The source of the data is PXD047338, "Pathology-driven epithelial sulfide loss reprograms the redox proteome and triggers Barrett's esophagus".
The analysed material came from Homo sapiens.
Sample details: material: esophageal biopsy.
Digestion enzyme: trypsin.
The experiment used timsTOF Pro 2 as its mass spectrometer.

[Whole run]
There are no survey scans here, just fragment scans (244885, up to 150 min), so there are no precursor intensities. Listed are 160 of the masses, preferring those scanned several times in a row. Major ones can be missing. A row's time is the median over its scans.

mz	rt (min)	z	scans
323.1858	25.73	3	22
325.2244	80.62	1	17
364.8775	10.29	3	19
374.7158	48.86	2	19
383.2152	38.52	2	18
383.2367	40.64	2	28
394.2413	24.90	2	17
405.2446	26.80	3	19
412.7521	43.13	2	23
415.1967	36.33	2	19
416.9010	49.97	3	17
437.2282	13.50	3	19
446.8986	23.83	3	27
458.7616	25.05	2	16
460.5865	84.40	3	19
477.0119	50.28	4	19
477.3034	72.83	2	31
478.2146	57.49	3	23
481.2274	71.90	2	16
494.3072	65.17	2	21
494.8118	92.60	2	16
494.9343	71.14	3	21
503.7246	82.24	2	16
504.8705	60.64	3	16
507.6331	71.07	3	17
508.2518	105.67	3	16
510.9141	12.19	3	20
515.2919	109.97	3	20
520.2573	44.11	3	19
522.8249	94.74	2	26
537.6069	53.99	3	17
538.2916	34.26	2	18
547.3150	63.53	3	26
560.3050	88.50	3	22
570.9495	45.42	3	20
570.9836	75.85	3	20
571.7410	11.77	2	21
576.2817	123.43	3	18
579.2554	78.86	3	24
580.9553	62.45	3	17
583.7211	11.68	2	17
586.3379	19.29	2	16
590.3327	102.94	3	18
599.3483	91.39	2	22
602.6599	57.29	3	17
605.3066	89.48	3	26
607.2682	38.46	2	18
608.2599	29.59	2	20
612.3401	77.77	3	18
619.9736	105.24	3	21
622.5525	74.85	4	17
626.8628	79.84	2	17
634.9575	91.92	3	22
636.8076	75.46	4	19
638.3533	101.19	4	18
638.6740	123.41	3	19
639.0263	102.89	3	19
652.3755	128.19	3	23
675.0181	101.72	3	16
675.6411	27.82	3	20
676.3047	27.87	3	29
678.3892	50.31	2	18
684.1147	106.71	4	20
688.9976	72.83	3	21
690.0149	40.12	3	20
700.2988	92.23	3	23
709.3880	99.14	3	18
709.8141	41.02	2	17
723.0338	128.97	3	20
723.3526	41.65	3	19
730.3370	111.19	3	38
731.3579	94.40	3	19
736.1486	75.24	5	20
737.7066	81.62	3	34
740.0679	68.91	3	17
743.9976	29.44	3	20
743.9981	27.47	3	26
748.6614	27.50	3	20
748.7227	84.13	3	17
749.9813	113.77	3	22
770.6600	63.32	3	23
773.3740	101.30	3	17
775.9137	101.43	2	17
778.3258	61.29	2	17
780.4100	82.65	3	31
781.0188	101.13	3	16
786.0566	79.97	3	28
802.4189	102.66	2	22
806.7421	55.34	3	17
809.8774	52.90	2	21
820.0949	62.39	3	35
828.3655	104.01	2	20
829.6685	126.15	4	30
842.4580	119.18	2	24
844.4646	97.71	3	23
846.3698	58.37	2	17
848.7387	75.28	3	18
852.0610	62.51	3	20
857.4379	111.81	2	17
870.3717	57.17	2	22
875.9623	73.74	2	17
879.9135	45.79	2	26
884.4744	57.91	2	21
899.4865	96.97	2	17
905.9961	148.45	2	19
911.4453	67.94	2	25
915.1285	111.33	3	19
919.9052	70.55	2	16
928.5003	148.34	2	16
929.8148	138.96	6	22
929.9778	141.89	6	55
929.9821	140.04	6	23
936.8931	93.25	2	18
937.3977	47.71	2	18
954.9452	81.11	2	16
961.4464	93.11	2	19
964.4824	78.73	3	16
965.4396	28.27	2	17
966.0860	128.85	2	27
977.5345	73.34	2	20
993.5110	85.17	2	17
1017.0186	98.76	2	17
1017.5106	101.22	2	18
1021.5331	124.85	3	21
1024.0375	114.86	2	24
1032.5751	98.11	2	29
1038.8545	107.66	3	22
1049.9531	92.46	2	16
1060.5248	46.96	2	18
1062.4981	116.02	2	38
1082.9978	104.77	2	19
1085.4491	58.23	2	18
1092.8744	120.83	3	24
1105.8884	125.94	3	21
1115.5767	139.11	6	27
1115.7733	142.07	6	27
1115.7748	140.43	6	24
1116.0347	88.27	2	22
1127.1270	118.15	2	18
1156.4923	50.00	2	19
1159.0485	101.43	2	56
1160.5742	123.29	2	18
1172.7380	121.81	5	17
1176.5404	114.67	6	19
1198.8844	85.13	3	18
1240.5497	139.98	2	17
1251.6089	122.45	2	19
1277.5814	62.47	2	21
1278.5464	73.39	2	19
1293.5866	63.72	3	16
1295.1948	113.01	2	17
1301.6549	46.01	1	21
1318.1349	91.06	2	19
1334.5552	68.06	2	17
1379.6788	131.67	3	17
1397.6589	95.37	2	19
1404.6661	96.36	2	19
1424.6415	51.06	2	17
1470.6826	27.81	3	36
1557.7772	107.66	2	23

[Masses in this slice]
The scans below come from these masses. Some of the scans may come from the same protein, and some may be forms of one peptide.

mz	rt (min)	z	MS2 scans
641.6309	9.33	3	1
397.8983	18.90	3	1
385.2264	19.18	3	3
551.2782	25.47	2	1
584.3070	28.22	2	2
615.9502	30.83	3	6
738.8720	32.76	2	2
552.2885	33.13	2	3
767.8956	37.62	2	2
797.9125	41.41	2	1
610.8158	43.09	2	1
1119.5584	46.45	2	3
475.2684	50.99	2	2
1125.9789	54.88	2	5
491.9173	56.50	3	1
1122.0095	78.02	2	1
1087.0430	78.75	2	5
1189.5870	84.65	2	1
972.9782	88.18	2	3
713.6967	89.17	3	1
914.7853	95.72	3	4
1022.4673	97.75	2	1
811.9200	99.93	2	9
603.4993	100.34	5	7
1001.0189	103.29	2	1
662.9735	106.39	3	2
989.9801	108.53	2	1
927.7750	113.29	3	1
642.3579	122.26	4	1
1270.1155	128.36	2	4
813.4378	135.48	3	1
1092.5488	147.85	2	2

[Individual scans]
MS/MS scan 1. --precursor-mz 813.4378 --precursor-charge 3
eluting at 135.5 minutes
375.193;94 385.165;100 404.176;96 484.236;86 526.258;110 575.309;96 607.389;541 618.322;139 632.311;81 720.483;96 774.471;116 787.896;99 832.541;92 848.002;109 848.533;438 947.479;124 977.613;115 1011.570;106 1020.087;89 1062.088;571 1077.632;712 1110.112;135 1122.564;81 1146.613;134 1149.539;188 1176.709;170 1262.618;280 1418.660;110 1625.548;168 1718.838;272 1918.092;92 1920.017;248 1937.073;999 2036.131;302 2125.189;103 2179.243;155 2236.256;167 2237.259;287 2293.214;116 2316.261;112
Interpretation: DSLSVNEFKELVTQQLPHLLK
Est. probability: 0.99
Protein: Protein S100-A13 (S100A13, Q99584)
Assignments: 1937.073 = y16, 1077.632 = y9, 1062.088 = y18^2, 607.389 = y5, 848.533 = y7, 2036.131 = y17, 2237.259 = y19 M+1, 1262.618 = b11, 1718.838 = b15, 1920.017 = y16-NH3, 1149.539 = b10, 1176.709 = y10, 2236.256 = y19, 1110.112 = y19-NH3^2, 1146.613 = b20^2, 385.165 = b4-H2O, 720.483 = y6, 484.236 = b5-H2O

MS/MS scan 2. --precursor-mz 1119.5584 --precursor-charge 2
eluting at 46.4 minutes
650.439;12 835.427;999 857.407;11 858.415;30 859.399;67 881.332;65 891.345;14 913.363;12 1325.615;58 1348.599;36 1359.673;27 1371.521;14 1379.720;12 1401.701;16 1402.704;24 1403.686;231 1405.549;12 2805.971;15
Interpretation: no peptide assigned

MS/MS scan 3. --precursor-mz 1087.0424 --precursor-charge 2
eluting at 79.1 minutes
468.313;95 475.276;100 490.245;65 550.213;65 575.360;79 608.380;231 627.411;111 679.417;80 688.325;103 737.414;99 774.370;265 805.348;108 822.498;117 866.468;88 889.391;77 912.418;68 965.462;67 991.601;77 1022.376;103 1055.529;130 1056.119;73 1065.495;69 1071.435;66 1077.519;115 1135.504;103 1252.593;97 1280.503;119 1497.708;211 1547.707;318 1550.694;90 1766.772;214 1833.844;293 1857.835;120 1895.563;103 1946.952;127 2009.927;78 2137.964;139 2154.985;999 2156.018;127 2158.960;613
Interpretation: ILLQGTPVAQM[Oxidation]TEDAIDGER
Est. probability: 0.45
Other contenders: ILLQGTPVAQM[Oxidation]TEDAVDAER (0.15); another sequence or form (0.40)
The fragments do not clearly separate these candidates.
Assignments under the best match: 1547.707 = y14, 1833.844 = y17, 608.380 = b6-H2O, 822.498 = b8, 468.313 = b4, 965.462 = y18-NH3^2

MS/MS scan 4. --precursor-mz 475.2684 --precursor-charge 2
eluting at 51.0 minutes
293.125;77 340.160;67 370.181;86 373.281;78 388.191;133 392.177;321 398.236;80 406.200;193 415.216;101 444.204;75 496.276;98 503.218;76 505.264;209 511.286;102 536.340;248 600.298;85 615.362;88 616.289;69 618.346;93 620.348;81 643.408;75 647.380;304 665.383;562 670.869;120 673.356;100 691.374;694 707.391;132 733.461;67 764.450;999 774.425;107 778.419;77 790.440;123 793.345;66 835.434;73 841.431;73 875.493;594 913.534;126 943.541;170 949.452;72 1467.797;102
Interpretation: GQVEYLLK
Est. probability: 0.85
Other contenders: another sequence or form (0.15)
Protein: Chromobox protein homolog 5 (CBX5, P45973)
Assignments: 764.450 = y6, 875.493 = y7-NH3, 665.383 = y5, 647.380 = y5-H2O, 536.340 = y4, 505.264 = internal-VEYL, 406.200 = internal-EYL, 373.281 = y3

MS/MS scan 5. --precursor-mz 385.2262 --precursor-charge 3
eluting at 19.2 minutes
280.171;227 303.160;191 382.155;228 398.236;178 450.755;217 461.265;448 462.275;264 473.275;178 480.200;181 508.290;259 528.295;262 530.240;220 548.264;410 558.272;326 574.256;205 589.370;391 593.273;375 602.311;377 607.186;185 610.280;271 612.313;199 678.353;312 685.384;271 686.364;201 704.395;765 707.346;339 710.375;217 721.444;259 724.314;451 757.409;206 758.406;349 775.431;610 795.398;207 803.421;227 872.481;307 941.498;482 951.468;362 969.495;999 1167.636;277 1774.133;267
Interpretation: VLS[Dehydrated]PADKTNVK
Est. probability: 0.90
Protein: Hemoglobin subunit alpha (HBA1, P69905) (or a close relative)
Assignments: 704.395 = y6, 775.431 = y7, 941.498 = y9, 461.265 = y4, 589.370 = y5, 758.406 = y7-NH3, 872.481 = y8, 757.409 = y7-H2O

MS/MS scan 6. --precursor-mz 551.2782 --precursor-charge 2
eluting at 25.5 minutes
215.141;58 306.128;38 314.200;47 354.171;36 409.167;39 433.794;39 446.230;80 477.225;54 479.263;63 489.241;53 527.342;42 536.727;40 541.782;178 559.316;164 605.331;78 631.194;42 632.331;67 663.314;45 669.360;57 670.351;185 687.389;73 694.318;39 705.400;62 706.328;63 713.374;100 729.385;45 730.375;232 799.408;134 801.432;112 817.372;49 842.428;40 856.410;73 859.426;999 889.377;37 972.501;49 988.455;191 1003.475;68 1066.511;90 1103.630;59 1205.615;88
Interpretation: LEGDQISSPR
Est. probability: 0.99
Protein: Uridine phosphorylase 1 (UPP1, Q16831)
Assignments: 859.426 = y8, 988.455 = y9, 670.351 = y6-NH3, 559.316 = y5, 446.230 = y4, 687.389 = y6, 215.141 = a2, 669.360 = y6-H2O

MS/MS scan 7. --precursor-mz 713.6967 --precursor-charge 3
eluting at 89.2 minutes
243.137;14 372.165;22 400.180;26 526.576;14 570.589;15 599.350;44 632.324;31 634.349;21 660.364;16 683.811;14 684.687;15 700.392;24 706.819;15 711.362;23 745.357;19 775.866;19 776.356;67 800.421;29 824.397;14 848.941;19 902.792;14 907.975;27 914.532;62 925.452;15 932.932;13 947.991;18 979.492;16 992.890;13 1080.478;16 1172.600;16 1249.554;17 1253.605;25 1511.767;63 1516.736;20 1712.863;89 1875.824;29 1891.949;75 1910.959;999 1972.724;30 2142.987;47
Interpretation: DIPTNSPELEETLTHTITK
Est. probability: 0.90
Protein: Isoform LMW of Kininogen-1 (KNG1, P01042-2) (or a close relative)
Assignments: 1910.959 = y17, 1712.863 = y15, 1891.949 = b17, 1511.767 = y13, 914.532 = y8, 599.350 = y5, 400.180 = internal-PTNS, 700.392 = y6, 634.349 = y11-H2O^2, 1172.600 = y10

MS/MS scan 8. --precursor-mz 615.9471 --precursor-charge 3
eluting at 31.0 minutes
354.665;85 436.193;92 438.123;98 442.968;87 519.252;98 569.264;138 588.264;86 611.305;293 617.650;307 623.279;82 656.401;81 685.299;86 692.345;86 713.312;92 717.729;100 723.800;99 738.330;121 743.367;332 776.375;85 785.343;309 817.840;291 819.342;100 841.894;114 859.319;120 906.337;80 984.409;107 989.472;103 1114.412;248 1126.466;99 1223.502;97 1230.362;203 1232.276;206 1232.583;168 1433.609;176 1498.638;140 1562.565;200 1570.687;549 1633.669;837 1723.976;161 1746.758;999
Interpretation: VLSEM[Oxidation]REQYEAM[Oxidation]AEK
Est. probability: 0.90
Assignments: 1746.758 = y14, 1633.669 = y13, 1570.687 = b13, 989.472 = b8

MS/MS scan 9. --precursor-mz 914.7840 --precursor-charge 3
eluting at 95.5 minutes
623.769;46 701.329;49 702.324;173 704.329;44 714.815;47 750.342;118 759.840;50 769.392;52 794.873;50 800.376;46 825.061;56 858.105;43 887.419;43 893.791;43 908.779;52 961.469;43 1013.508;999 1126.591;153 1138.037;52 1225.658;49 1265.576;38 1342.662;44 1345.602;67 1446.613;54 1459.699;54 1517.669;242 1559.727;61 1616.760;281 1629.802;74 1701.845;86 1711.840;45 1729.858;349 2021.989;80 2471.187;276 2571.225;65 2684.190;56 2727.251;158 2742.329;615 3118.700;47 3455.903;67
Interpretation: VATPVDWKDGDSVM[Oxidation]VLPTIPEEEAK
Est. probability: 0.90
Protein: Peroxiredoxin-6 (PRDX6, P30041)
Assignments: 1013.508 = y9, 2742.329 = p, 1729.858 = b16, 1616.760 = b15, 2471.187 = y22, 1517.669 = b14, 702.324 = y6, 1126.591 = y10, 750.342 = b14-H2O^2, 1701.845 = a16, 908.779 = p-H2O^3, 769.392 = b7, 1138.037 = y20^2, 1225.658 = y11, 800.376 = b15-NH3^2, 1711.840 = b16-H2O

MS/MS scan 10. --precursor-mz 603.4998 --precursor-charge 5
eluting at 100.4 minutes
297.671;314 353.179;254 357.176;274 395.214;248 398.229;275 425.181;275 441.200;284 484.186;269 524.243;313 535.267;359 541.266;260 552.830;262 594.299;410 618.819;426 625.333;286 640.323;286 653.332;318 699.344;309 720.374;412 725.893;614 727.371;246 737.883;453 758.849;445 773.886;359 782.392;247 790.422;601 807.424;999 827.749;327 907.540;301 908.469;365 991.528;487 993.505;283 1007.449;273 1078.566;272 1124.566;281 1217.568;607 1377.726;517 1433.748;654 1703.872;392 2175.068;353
Interpretation: VADALTNAVAHVDDM[Oxidation]PN[Deamidated]ALSALSDLHAHK
Est. probability: 0.75
Other contenders: another sequence or form (0.25)
Protein: Hemoglobin subunit alpha (HBA1, P69905) (or a close relative), if the peptide is right
Assignments: 807.424 = y7, 1377.726 = y13, 991.528 = y9, 737.883 = y14^2, 720.374 = y6, 908.469 = b10-H2O, 357.176 = b4, 1078.566 = y10, 541.266 = y15^3

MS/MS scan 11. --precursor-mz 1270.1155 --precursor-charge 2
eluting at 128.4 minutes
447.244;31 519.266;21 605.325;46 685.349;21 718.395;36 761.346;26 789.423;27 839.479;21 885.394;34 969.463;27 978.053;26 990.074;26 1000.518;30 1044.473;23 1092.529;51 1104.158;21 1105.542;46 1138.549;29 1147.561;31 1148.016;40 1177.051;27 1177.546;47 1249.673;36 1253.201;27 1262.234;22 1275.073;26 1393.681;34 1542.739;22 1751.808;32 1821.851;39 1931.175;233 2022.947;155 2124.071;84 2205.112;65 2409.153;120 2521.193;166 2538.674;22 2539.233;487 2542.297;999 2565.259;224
Interpretation: VADALTNAVAHVDDM[Oxidation]PNALSALSDL
Est. probability: 0.90
Protein: Hemoglobin subunit alpha (HBA1, P69905) (or a close relative)
Assignments: 2539.233 = p, 605.325 = y6, 1821.851 = b18, 718.395 = y7, 1147.561 = y11, 447.244 = y4, 1000.518 = y10, 1138.549 = b23-NH3^2, 789.423 = y8, 761.346 = b15-H2O^2, 685.349 = b7

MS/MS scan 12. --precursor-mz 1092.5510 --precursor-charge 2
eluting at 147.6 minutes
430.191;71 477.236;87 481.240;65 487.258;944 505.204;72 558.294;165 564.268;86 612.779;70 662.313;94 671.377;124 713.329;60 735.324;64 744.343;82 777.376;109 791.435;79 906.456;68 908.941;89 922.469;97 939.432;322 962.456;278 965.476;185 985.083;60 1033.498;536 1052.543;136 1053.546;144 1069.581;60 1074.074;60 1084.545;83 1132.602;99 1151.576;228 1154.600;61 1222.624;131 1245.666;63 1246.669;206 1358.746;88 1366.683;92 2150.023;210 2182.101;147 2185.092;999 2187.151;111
Interpretation: YADTLFDILVAGSM[Oxidation]LAPGGTR
Est. probability: 0.99
Protein: eIF5-mimic protein 1 (BZW2, Q9Y6E2)
Assignments: 487.258 = y5, 1033.498 = y11, 939.432 = b8, 962.456 = y10, 1151.576 = b10, 558.294 = y6, 1053.546 = b9 M+1, 1052.543 = b9, 1222.624 = b11, 671.377 = y7, 1366.683 = b13, 1358.746 = y14, 564.268 = b5, 1245.666 = y13

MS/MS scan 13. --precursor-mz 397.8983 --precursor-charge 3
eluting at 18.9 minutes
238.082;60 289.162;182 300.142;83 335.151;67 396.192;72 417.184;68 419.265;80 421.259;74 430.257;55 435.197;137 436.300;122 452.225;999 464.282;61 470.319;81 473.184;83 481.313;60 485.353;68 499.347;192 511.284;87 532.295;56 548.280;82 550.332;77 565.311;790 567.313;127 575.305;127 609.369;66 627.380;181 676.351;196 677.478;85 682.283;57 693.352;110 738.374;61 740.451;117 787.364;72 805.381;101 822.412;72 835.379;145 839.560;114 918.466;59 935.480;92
Interpretation: KKLEQLYNR
Est. probability: 0.99
Protein: DCN1-like protein 1 (DCUN1D1, Q96GG9)
Assignments: 452.225 = y3, 565.311 = y4, 676.351 = y5-NH3, 289.162 = y2, 627.380 = b5, 435.197 = y3-NH3, 805.381 = y6-NH3, 935.480 = y7, 548.280 = y4-NH3, 822.412 = y6, 609.369 = b5-H2O, 481.313 = b4-H2O, 918.466 = y7-NH3, 532.295 = y8^2

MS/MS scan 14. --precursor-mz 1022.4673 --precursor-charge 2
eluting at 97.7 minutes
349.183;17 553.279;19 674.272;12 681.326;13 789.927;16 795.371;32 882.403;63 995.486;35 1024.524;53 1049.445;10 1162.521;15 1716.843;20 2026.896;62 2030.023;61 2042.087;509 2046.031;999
Interpretation: VSENDFEDLLSNQGFSSR
Est. probability: 0.90
Protein: Cyclin-G-associated kinase (GAK, O14976)
Assignments: 882.403 = y8, 995.486 = y9, 795.371 = y7, 553.279 = y5, 349.183 = y3, 1162.521 = b10, 681.326 = y6, 674.272 = b6-H2O, 1049.445 = b9

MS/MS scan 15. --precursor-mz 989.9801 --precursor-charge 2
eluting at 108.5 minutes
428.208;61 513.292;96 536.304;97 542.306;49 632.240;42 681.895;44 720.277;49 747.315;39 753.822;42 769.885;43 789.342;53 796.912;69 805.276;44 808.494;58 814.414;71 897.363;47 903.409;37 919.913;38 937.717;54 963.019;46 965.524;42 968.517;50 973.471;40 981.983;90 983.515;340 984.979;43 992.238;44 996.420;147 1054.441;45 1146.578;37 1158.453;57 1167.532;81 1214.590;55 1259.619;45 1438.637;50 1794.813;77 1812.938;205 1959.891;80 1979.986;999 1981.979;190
Interpretation: IAQDLEM[Dioxidation]YGINYFEIK
Est. probability: 0.40
Other contenders: another sequence or form (0.60)
Protein: Ezrin (EZR, P15311), if the peptide is right
Assignments: 983.515 = y8, 996.420 = b8, 536.304 = y4, 1794.813 = y14, 428.208 = b4, 1438.637 = y11, 1146.578 = y9

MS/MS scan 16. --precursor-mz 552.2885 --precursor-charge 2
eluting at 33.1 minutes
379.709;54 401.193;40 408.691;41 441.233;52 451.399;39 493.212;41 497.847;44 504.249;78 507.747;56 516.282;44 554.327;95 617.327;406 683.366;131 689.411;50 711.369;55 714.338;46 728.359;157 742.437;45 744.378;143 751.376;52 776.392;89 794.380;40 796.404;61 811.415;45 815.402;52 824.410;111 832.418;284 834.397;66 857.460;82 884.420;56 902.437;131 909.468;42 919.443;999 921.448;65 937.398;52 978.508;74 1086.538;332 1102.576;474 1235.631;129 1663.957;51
Interpretation: ALSSQLEEAR
Est. probability: 0.90
Protein: Serine/threonine-protein kinase MRCK gamma (CDC42BPG, Q6DT37)
Assignments: 919.443 = y8, 617.327 = y5, 832.418 = y7, 728.359 = y6-NH3, 902.437 = y8-NH3, 504.249 = y4, 711.369 = b7-H2O, 815.402 = y7-NH3

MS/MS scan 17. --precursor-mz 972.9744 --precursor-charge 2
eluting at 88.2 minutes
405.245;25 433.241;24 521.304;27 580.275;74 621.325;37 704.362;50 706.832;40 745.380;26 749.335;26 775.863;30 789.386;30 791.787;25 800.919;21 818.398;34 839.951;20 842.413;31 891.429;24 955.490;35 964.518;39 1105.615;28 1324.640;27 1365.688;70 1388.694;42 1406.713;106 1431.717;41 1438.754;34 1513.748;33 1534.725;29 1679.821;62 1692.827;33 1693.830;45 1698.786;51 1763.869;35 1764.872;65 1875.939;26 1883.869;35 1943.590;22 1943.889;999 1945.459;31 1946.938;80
Interpretation: YVAVM[Oxidation]PPHIGDQPLTGAY
Est. probability: 0.75
Other contenders: another sequence or form (0.25)
Protein: Flavin reductase (NADPH) (BLVRB, P30043), if the peptide is right
Assignments: 580.275 = b5, 1365.688 = y13, 1764.872 = y17-NH3, 1693.830 = b16 M+1, 621.325 = y6, 1763.869 = b17, 818.398 = b15^2, 1692.827 = b16, 1324.640 = b12, 405.245 = a4, 433.241 = b4, 891.429 = y17^2

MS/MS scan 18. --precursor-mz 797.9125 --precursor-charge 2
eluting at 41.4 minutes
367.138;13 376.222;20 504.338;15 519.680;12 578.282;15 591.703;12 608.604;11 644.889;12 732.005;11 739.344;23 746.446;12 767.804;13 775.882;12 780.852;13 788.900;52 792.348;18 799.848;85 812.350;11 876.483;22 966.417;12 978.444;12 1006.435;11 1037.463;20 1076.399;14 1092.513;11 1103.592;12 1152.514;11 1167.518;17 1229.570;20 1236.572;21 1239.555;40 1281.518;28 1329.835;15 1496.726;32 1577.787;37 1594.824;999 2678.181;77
Interpretation: SEFKDIEEIKTQK
Est. probability: 0.90
Protein: Gap junction beta-2 protein (GJB2, P29033)
Assignments: 1594.824 = p, 788.900 = p-H2O^2, 376.222 = y3, 1103.592 = y9, 746.446 = y6, 978.444 = b8

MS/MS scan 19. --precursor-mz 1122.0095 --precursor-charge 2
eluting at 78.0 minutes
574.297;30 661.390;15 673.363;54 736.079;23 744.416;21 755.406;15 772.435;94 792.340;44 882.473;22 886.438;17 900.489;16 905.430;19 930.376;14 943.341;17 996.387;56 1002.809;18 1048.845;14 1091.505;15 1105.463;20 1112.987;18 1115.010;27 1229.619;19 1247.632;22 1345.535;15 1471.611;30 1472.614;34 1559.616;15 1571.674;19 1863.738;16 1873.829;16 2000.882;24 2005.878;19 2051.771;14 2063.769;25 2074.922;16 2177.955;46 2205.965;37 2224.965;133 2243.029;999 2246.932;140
Interpretation: VAAQGFVVGAM[Oxidation]TVGM[Dioxidation]GYSMYR
Est. probability: 0.20
Other contenders: VAAQGFVVGAM[Oxidation]TVGMGYSM[Dioxidation]YR (0.15); another sequence or form (0.65)
These differ only in where the modification sits.
Protein: HIG1 domain family member 1A, mitochondrial (HIGD1A, Q9Y241), if the peptide is right
Assignments under the best match: 2243.029 = p, 772.435 = b8, 996.387 = y8, 673.363 = b7, 1472.614 = y13 M+1, 574.297 = b6, 1471.611 = y13, 1247.632 = b13, 882.473 = b10-H2O, 1229.619 = b13-H2O, 900.489 = b10, 1873.829 = y17, 755.406 = b8-NH3

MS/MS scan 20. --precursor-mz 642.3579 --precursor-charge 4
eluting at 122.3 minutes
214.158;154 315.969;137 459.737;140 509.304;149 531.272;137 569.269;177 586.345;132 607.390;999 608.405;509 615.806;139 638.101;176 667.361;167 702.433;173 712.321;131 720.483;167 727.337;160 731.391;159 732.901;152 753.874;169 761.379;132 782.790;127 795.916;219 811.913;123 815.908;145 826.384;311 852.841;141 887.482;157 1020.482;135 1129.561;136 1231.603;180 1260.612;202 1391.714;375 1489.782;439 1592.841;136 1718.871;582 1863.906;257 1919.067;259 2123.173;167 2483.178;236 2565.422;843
Interpretation: KDSLSVNEFKELVTQQLPHLLK
Est. probability: 0.90
Protein: Protein S100-A13 (S100A13, Q99584)
Assignments: 607.390 = y5, 1718.871 = b15, 1489.782 = b13, 1919.067 = y16-H2O, 795.916 = b14^2, 1260.612 = b11-NH3, 638.101 = p-NH3^4, 2123.173 = y18, 720.483 = y6, 531.272 = b5, 1020.482 = b9

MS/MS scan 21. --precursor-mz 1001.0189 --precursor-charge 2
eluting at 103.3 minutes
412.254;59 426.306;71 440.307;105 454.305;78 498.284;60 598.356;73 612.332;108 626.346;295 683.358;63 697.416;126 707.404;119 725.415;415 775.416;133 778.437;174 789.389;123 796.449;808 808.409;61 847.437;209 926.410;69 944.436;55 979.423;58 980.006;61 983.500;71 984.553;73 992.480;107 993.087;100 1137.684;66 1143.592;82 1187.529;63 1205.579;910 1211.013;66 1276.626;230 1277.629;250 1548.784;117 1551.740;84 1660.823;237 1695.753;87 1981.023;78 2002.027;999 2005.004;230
Interpretation: GGLLLGDVAPNFEANTTVGR
Est. probability: 0.90
Protein: Peroxiredoxin-6 (PRDX6, P30041)
Assignments: 1205.579 = y11, 796.449 = b9, 725.415 = b8, 626.346 = b7, 1277.629 = y12 M+1, 1660.823 = y16, 1276.626 = y12, 847.437 = y8, 778.437 = b9-H2O, 697.416 = a8, 707.404 = b8-H2O, 454.305 = b5, 598.356 = a7, 426.306 = a5

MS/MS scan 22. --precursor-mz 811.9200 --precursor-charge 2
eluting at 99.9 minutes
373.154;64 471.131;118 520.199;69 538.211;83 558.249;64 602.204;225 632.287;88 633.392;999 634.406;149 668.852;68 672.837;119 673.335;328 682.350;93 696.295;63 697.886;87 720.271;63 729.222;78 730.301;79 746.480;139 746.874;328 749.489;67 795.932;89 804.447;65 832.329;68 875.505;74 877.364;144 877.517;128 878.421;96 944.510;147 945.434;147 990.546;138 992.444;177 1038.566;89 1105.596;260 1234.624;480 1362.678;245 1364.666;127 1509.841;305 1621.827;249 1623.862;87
Interpretation: LFQEDDEIPLYLK
Est. probability: 0.99
Protein: Cytochrome c oxidase subunit 7A2, mitochondrial (COX7A2, P14406)
Assignments: 633.392 = y5, 1234.624 = y10, 746.874 = y12-NH3^2, 673.335 = y11-NH3^2, 1105.596 = y9, 1362.678 = y11, 877.364 = b7, 746.480 = y6, 990.546 = y8, 672.837 = y11-H2O^2, 730.301 = b6-H2O

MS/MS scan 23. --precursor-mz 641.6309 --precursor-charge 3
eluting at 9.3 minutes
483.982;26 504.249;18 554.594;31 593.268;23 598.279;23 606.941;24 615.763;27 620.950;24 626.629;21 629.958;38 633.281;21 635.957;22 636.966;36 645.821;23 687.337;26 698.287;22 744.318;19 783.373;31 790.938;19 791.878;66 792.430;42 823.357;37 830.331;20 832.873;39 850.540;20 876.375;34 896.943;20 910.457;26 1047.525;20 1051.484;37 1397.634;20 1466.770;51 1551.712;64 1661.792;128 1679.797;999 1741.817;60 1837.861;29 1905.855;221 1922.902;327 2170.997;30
Interpretation: NEPYEKDGEKGQYTHK
Est. probability: 0.90
Protein: Phosphatidylinositol transfer protein beta isoform (PITPNB, P48739) (or a close relative)
Assignments: 1679.797 = y14, 1661.792 = y14-H2O, 791.878 = y13^2, 876.375 = b7, 783.373 = y13-NH3^2, 615.763 = b11-NH3^2, 645.821 = y11^2, 635.957 = p-NH3^3, 1047.525 = y9, 744.318 = b6-NH3

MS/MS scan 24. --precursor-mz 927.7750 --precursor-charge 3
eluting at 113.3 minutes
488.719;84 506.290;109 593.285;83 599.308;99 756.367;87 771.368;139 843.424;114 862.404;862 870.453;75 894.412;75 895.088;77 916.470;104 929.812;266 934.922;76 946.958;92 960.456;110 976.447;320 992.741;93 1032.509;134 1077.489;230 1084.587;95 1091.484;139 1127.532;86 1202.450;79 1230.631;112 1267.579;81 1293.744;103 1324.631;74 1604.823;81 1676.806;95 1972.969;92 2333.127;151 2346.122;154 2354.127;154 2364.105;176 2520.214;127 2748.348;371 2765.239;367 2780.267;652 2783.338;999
Interpretation: YFKPGM[Oxidation]PFDLM[Oxidation]VFVTNPDGSPAYR
Est. probability: 0.15
Other contenders: YFKP[Oxidation]GMPFDLM[Oxidation]VFVTNPDGSPAYR (0.15); YFKP[Oxidation]GM[Oxidation]PFDLMVFVTNPDGSPAYR (0.10); another sequence or form (0.60)
These differ only in where the modification sits.
Protein: Complement C3 (C3, P01024), if the peptide is right
Assignments under the best match: 862.404 = y8, 976.447 = y9, 1077.489 = y10, 960.456 = b16^2

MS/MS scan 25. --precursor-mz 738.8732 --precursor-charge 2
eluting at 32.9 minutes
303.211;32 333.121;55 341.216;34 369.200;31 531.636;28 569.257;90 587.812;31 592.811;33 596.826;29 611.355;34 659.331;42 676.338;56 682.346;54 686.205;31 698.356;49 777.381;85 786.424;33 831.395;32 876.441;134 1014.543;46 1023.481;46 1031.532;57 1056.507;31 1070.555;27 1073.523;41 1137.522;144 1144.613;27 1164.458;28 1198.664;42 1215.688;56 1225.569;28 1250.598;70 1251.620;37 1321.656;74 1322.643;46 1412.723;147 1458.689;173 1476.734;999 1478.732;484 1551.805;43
Interpretation: NM[Oxidation]AIQQELEKEK
Est. probability: 0.60
Other contenders: another sequence or form (0.40)
Protein: STAM-binding protein (STAMBP, O95630), if the peptide is right
Assignments: 1476.734 = p, 1031.532 = y8, 333.121 = b3, 1144.613 = y9
Apparently also in the isolation window: GVAINM[Oxidation]VTEEDKR (2+, m/z 739.37): 341.216 = b4, 876.441 = y7, 1023.481 = y8, 1137.522 = y9, 1250.598 = y10

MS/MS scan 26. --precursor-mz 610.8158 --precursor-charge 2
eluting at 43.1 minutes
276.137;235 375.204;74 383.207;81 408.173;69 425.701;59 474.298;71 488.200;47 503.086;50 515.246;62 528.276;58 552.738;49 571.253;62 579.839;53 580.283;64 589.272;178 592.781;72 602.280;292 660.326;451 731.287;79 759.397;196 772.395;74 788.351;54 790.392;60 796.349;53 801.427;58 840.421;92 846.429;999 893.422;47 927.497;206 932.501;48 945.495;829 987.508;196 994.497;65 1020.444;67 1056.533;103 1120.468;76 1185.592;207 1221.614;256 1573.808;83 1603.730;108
Interpretation: FQVSVAADGAQK
Est. probability: 0.90
Protein: Serine/threonine-protein kinase WNK1 (WNK1, Q9H4A3)
Assignments: 846.429 = y9, 945.495 = y10, 660.326 = y7, 276.137 = b2, 927.497 = y10-H2O, 759.397 = y8, 1056.533 = y11-NH3, 375.204 = b3, 528.276 = y11-H2O^2

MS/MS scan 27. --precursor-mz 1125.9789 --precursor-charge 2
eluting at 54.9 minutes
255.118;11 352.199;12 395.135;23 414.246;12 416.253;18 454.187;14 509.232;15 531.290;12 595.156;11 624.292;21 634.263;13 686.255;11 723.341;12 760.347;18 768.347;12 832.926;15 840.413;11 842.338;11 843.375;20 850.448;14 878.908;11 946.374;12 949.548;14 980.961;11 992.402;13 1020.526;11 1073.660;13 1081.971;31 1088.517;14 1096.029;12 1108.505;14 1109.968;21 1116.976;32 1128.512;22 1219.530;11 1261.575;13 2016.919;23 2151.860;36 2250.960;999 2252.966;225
Interpretation: VLEANDGSGM[Oxidation]LDEDEEDLQR
Est. probability: 0.60
Other contenders: another sequence or form (0.40)
Protein: Ataxin-3 (ATXN3, P54252), if the peptide is right
Assignments: 2250.960 = p, 2151.860 = y19, 1116.976 = p-H2O^2, 624.292 = b6-H2O, 843.375 = b9, 1261.575 = y10, 946.374 = y17-H2O^2, 768.347 = b8-H2O, 531.290 = y4

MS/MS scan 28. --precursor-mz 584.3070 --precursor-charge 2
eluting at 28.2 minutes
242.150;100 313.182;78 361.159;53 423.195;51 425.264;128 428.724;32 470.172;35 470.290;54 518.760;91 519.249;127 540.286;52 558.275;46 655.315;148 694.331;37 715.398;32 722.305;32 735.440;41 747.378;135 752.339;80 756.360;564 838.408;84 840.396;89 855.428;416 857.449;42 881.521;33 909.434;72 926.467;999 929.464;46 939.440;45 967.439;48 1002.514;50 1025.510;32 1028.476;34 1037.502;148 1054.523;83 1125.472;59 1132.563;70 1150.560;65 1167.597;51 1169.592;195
Interpretation: LQAVTDDHIR
Est. probability: 0.99
Protein: Flavin reductase (NADPH) (BLVRB, P30043)
Assignments: 926.467 = y8, 756.360 = y6, 855.428 = y7, 655.315 = y5, 1037.502 = y9-NH3, 425.264 = y3, 519.249 = y9-NH3^2, 242.150 = b2, 518.760 = y9-H2O^2, 838.408 = y7-NH3, 1054.523 = y9, 313.182 = b3, 909.434 = y8-NH3, 540.286 = y4

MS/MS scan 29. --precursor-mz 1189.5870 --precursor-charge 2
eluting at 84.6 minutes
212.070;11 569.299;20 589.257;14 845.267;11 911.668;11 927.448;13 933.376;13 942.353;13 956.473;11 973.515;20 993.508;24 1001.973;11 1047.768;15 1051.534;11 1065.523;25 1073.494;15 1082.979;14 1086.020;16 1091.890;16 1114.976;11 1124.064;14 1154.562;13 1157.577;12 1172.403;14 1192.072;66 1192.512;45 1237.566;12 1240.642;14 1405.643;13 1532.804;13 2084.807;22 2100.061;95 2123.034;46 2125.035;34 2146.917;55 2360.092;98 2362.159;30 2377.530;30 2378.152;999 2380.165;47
Interpretation: AGSAM[Oxidation]AIGGGGGSGTLGSGLLLEDSAR
Est. probability: 0.60
Other contenders: another sequence or form (0.40)
Protein: Forkhead box protein O3 (FOXO3, O43524), if the peptide is right
Assignments: 2378.152 = p, 973.515 = y9, 1532.804 = y16, 1405.643 = b18

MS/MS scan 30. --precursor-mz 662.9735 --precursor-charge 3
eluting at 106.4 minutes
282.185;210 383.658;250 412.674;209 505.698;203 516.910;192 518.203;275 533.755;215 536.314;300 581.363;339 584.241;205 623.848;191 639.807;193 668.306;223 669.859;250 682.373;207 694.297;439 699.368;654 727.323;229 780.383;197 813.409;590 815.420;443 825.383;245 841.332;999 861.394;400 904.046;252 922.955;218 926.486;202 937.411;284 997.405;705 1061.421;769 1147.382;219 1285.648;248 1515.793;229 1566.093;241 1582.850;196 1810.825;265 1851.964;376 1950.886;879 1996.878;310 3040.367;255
Interpretation: IAQDLEM[Oxidation]YGINYFEIK and an aluminium ion in place of three protons (+23.958 Da), position not fixed by the fragments
Est. probability: 0.40
Other contenders: another sequence or form (0.60)
Protein: Ezrin (EZR, P15311), if the peptide is right
Assignments: 841.332 = b7, 1061.421 = b9, 699.368 = y5, 813.409 = y6, 694.297 = b6, 536.314 = y4, 937.411 = y15^2, 926.486 = y7

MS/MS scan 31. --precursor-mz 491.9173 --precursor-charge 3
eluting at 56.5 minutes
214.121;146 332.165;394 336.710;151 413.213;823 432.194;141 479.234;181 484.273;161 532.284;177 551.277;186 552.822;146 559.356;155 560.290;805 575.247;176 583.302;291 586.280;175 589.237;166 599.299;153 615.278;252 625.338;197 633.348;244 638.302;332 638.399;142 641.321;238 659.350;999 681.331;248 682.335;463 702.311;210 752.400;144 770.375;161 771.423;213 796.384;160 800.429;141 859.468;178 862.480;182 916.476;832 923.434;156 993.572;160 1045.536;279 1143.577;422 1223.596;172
Interpretation: M[Oxidation]IAPEGSLVFHEK
Est. probability: 0.99
Protein: Phosphatidylinositol transfer protein beta isoform (PITPNB, P48739)
Assignments: 659.350 = y5, 916.476 = y8, 413.213 = y3, 560.290 = y4, 332.165 = b3, 1045.536 = y9, 615.278 = b6, 702.311 = b7, 859.468 = y7

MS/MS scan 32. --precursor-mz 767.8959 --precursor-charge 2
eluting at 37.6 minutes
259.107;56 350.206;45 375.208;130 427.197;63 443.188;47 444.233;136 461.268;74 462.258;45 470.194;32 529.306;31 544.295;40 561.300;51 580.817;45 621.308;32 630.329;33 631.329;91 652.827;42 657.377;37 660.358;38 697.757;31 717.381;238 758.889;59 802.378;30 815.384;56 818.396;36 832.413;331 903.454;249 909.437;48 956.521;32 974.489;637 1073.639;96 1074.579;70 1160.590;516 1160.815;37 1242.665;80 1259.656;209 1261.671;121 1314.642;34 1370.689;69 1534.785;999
Relative to scan 26, this peptide measures about 314.16 Da heavier. Shared peaks include scan 26's b3. Moved by the same mass: scan 26's y7 to 974.489 (y10 here), y9 to 1160.590 (y12 here), y10 to 1259.656 (y13 here).
Interpretation: FQVSVAADGAQKEGK
Est. probability: 0.99
Protein: Serine/threonine-protein kinase WNK1 (WNK1, Q9H4A3)
Assignments: 1534.785 = p, 974.489 = y10, 1160.590 = y12, 832.413 = y8, 903.454 = y9, 717.381 = y7, 1259.656 = y13, 444.233 = b4-H2O, 375.208 = b3, 461.268 = y4, 1370.689 = b14-H2O, 758.889 = p-H2O^2, 259.107 = b2-NH3, 815.384 = y8-NH3, 561.300 = b5, 660.358 = y6, 818.396 = b8, 1314.642 = b13-NH3, 630.329 = y13^2

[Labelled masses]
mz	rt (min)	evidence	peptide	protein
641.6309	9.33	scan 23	NEPYEKDGEKGQYTHK	PITPNB (or a close relative)
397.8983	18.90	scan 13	KKLEQLYNR	DCUN1D1
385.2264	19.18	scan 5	VLS[Dehydrated]PADKTNVK	HBA1 (or a close relative)
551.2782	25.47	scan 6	LEGDQISSPR	UPP1
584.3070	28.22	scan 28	LQAVTDDHIR	BLVRB
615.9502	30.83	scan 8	VLSEM[Oxidation]REQYEAM[Oxidation]AEK	-
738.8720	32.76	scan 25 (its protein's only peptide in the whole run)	NM[Oxidation]AIQQELEKEK (uncertain)	STAMBP, if the peptide is right (rests on one peptide)
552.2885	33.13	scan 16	ALSSQLEEAR	CDC42BPG
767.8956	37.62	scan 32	FQVSVAADGAQKEGK	WNK1
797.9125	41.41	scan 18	SEFKDIEEIKTQK	GJB2
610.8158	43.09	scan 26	FQVSVAADGAQK	WNK1
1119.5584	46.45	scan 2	unassigned	-
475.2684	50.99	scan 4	GQVEYLLK	CBX5
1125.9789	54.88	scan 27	VLEANDGSGM[Oxidation]LDEDEEDLQR (uncertain)	ATXN3, if the peptide is right
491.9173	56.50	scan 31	M[Oxidation]IAPEGSLVFHEK	PITPNB
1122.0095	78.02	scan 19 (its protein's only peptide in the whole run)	VAAQGFVVGAM[Oxidation]TVGM[Dioxidation]GYSMYR (only a guess)	HIGD1A, if the peptide is right (rests on one peptide)
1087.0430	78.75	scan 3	ILLQGTPVAQM[Oxidation]TEDAIDGER (only a guess)	-
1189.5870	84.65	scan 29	AGSAM[Oxidation]AIGGGGGSGTLGSGLLLEDSAR (uncertain)	FOXO3, if the peptide is right
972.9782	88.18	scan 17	YVAVM[Oxidation]PPHIGDQPLTGAY (uncertain)	BLVRB, if the peptide is right
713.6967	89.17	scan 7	DIPTNSPELEETLTHTITK	KNG1 (or a close relative)
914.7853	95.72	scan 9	VATPVDWKDGDSVM[Oxidation]VLPTIPEEEAK	PRDX6
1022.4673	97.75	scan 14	VSENDFEDLLSNQGFSSR	GAK
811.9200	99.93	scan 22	LFQEDDEIPLYLK	COX7A2
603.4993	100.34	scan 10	VADALTNAVAHVDDM[Oxidation]PN[Deamidated]ALSALSDLHAHK (uncertain)	HBA1 (or a close relative), if the peptide is right
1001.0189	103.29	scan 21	GGLLLGDVAPNFEANTTVGR	PRDX6
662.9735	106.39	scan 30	IAQDLEM[Oxidation]YGINYFEIK, carrying an aluminium ion in place of three protons (+23.958 Da) at an undetermined site (only a guess)	EZR, if the peptide is right
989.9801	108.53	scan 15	IAQDLEM[Dioxidation]YGINYFEIK (only a guess)	EZR, if the peptide is right
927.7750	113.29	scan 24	YFKPGM[Oxidation]PFDLM[Oxidation]VFVTNPDGSPAYR (only a guess)	C3, if the peptide is right
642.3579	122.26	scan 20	KDSLSVNEFKELVTQQLPHLLK	S100A13
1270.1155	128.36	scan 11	VADALTNAVAHVDDM[Oxidation]PNALSALSDL	HBA1 (or a close relative)
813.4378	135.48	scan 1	DSLSVNEFKELVTQQLPHLLK	S100A13
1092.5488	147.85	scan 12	YADTLFDILVAGSM[Oxidation]LAPGGTR	BZW2

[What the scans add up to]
- Scans 1 and 20: 2 peptides of Protein S100-A13 (S100A13, Q99584). These scans cover residues 30-51 of its 98 residues.
- Scans 5 and 11: 2 peptides of Hemoglobin subunit alpha (HBA1, P69905). These scans cover residues 2-12 and 63-87 of its 142 residues. Scan 10 may belong here too.
- Scans 9 and 21: 2 peptides of Peroxiredoxin-6 (PRDX6, P30041). These scans cover residues 3-22 and 175-199 of its 224 residues.
- Scans 23 and 31: 2 peptides of Phosphatidylinositol transfer protein beta isoform (PITPNB, P48739). These scans cover residues 45-60 and 74-86 of its 271 residues. 1 of the peptides could also come from a close relative.
- Scans 26 and 32: 2 peptides of Serine/threonine-protein kinase WNK1 (WNK1, Q9H4A3). These scans cover residues 1860-1874 of its 2382 residues.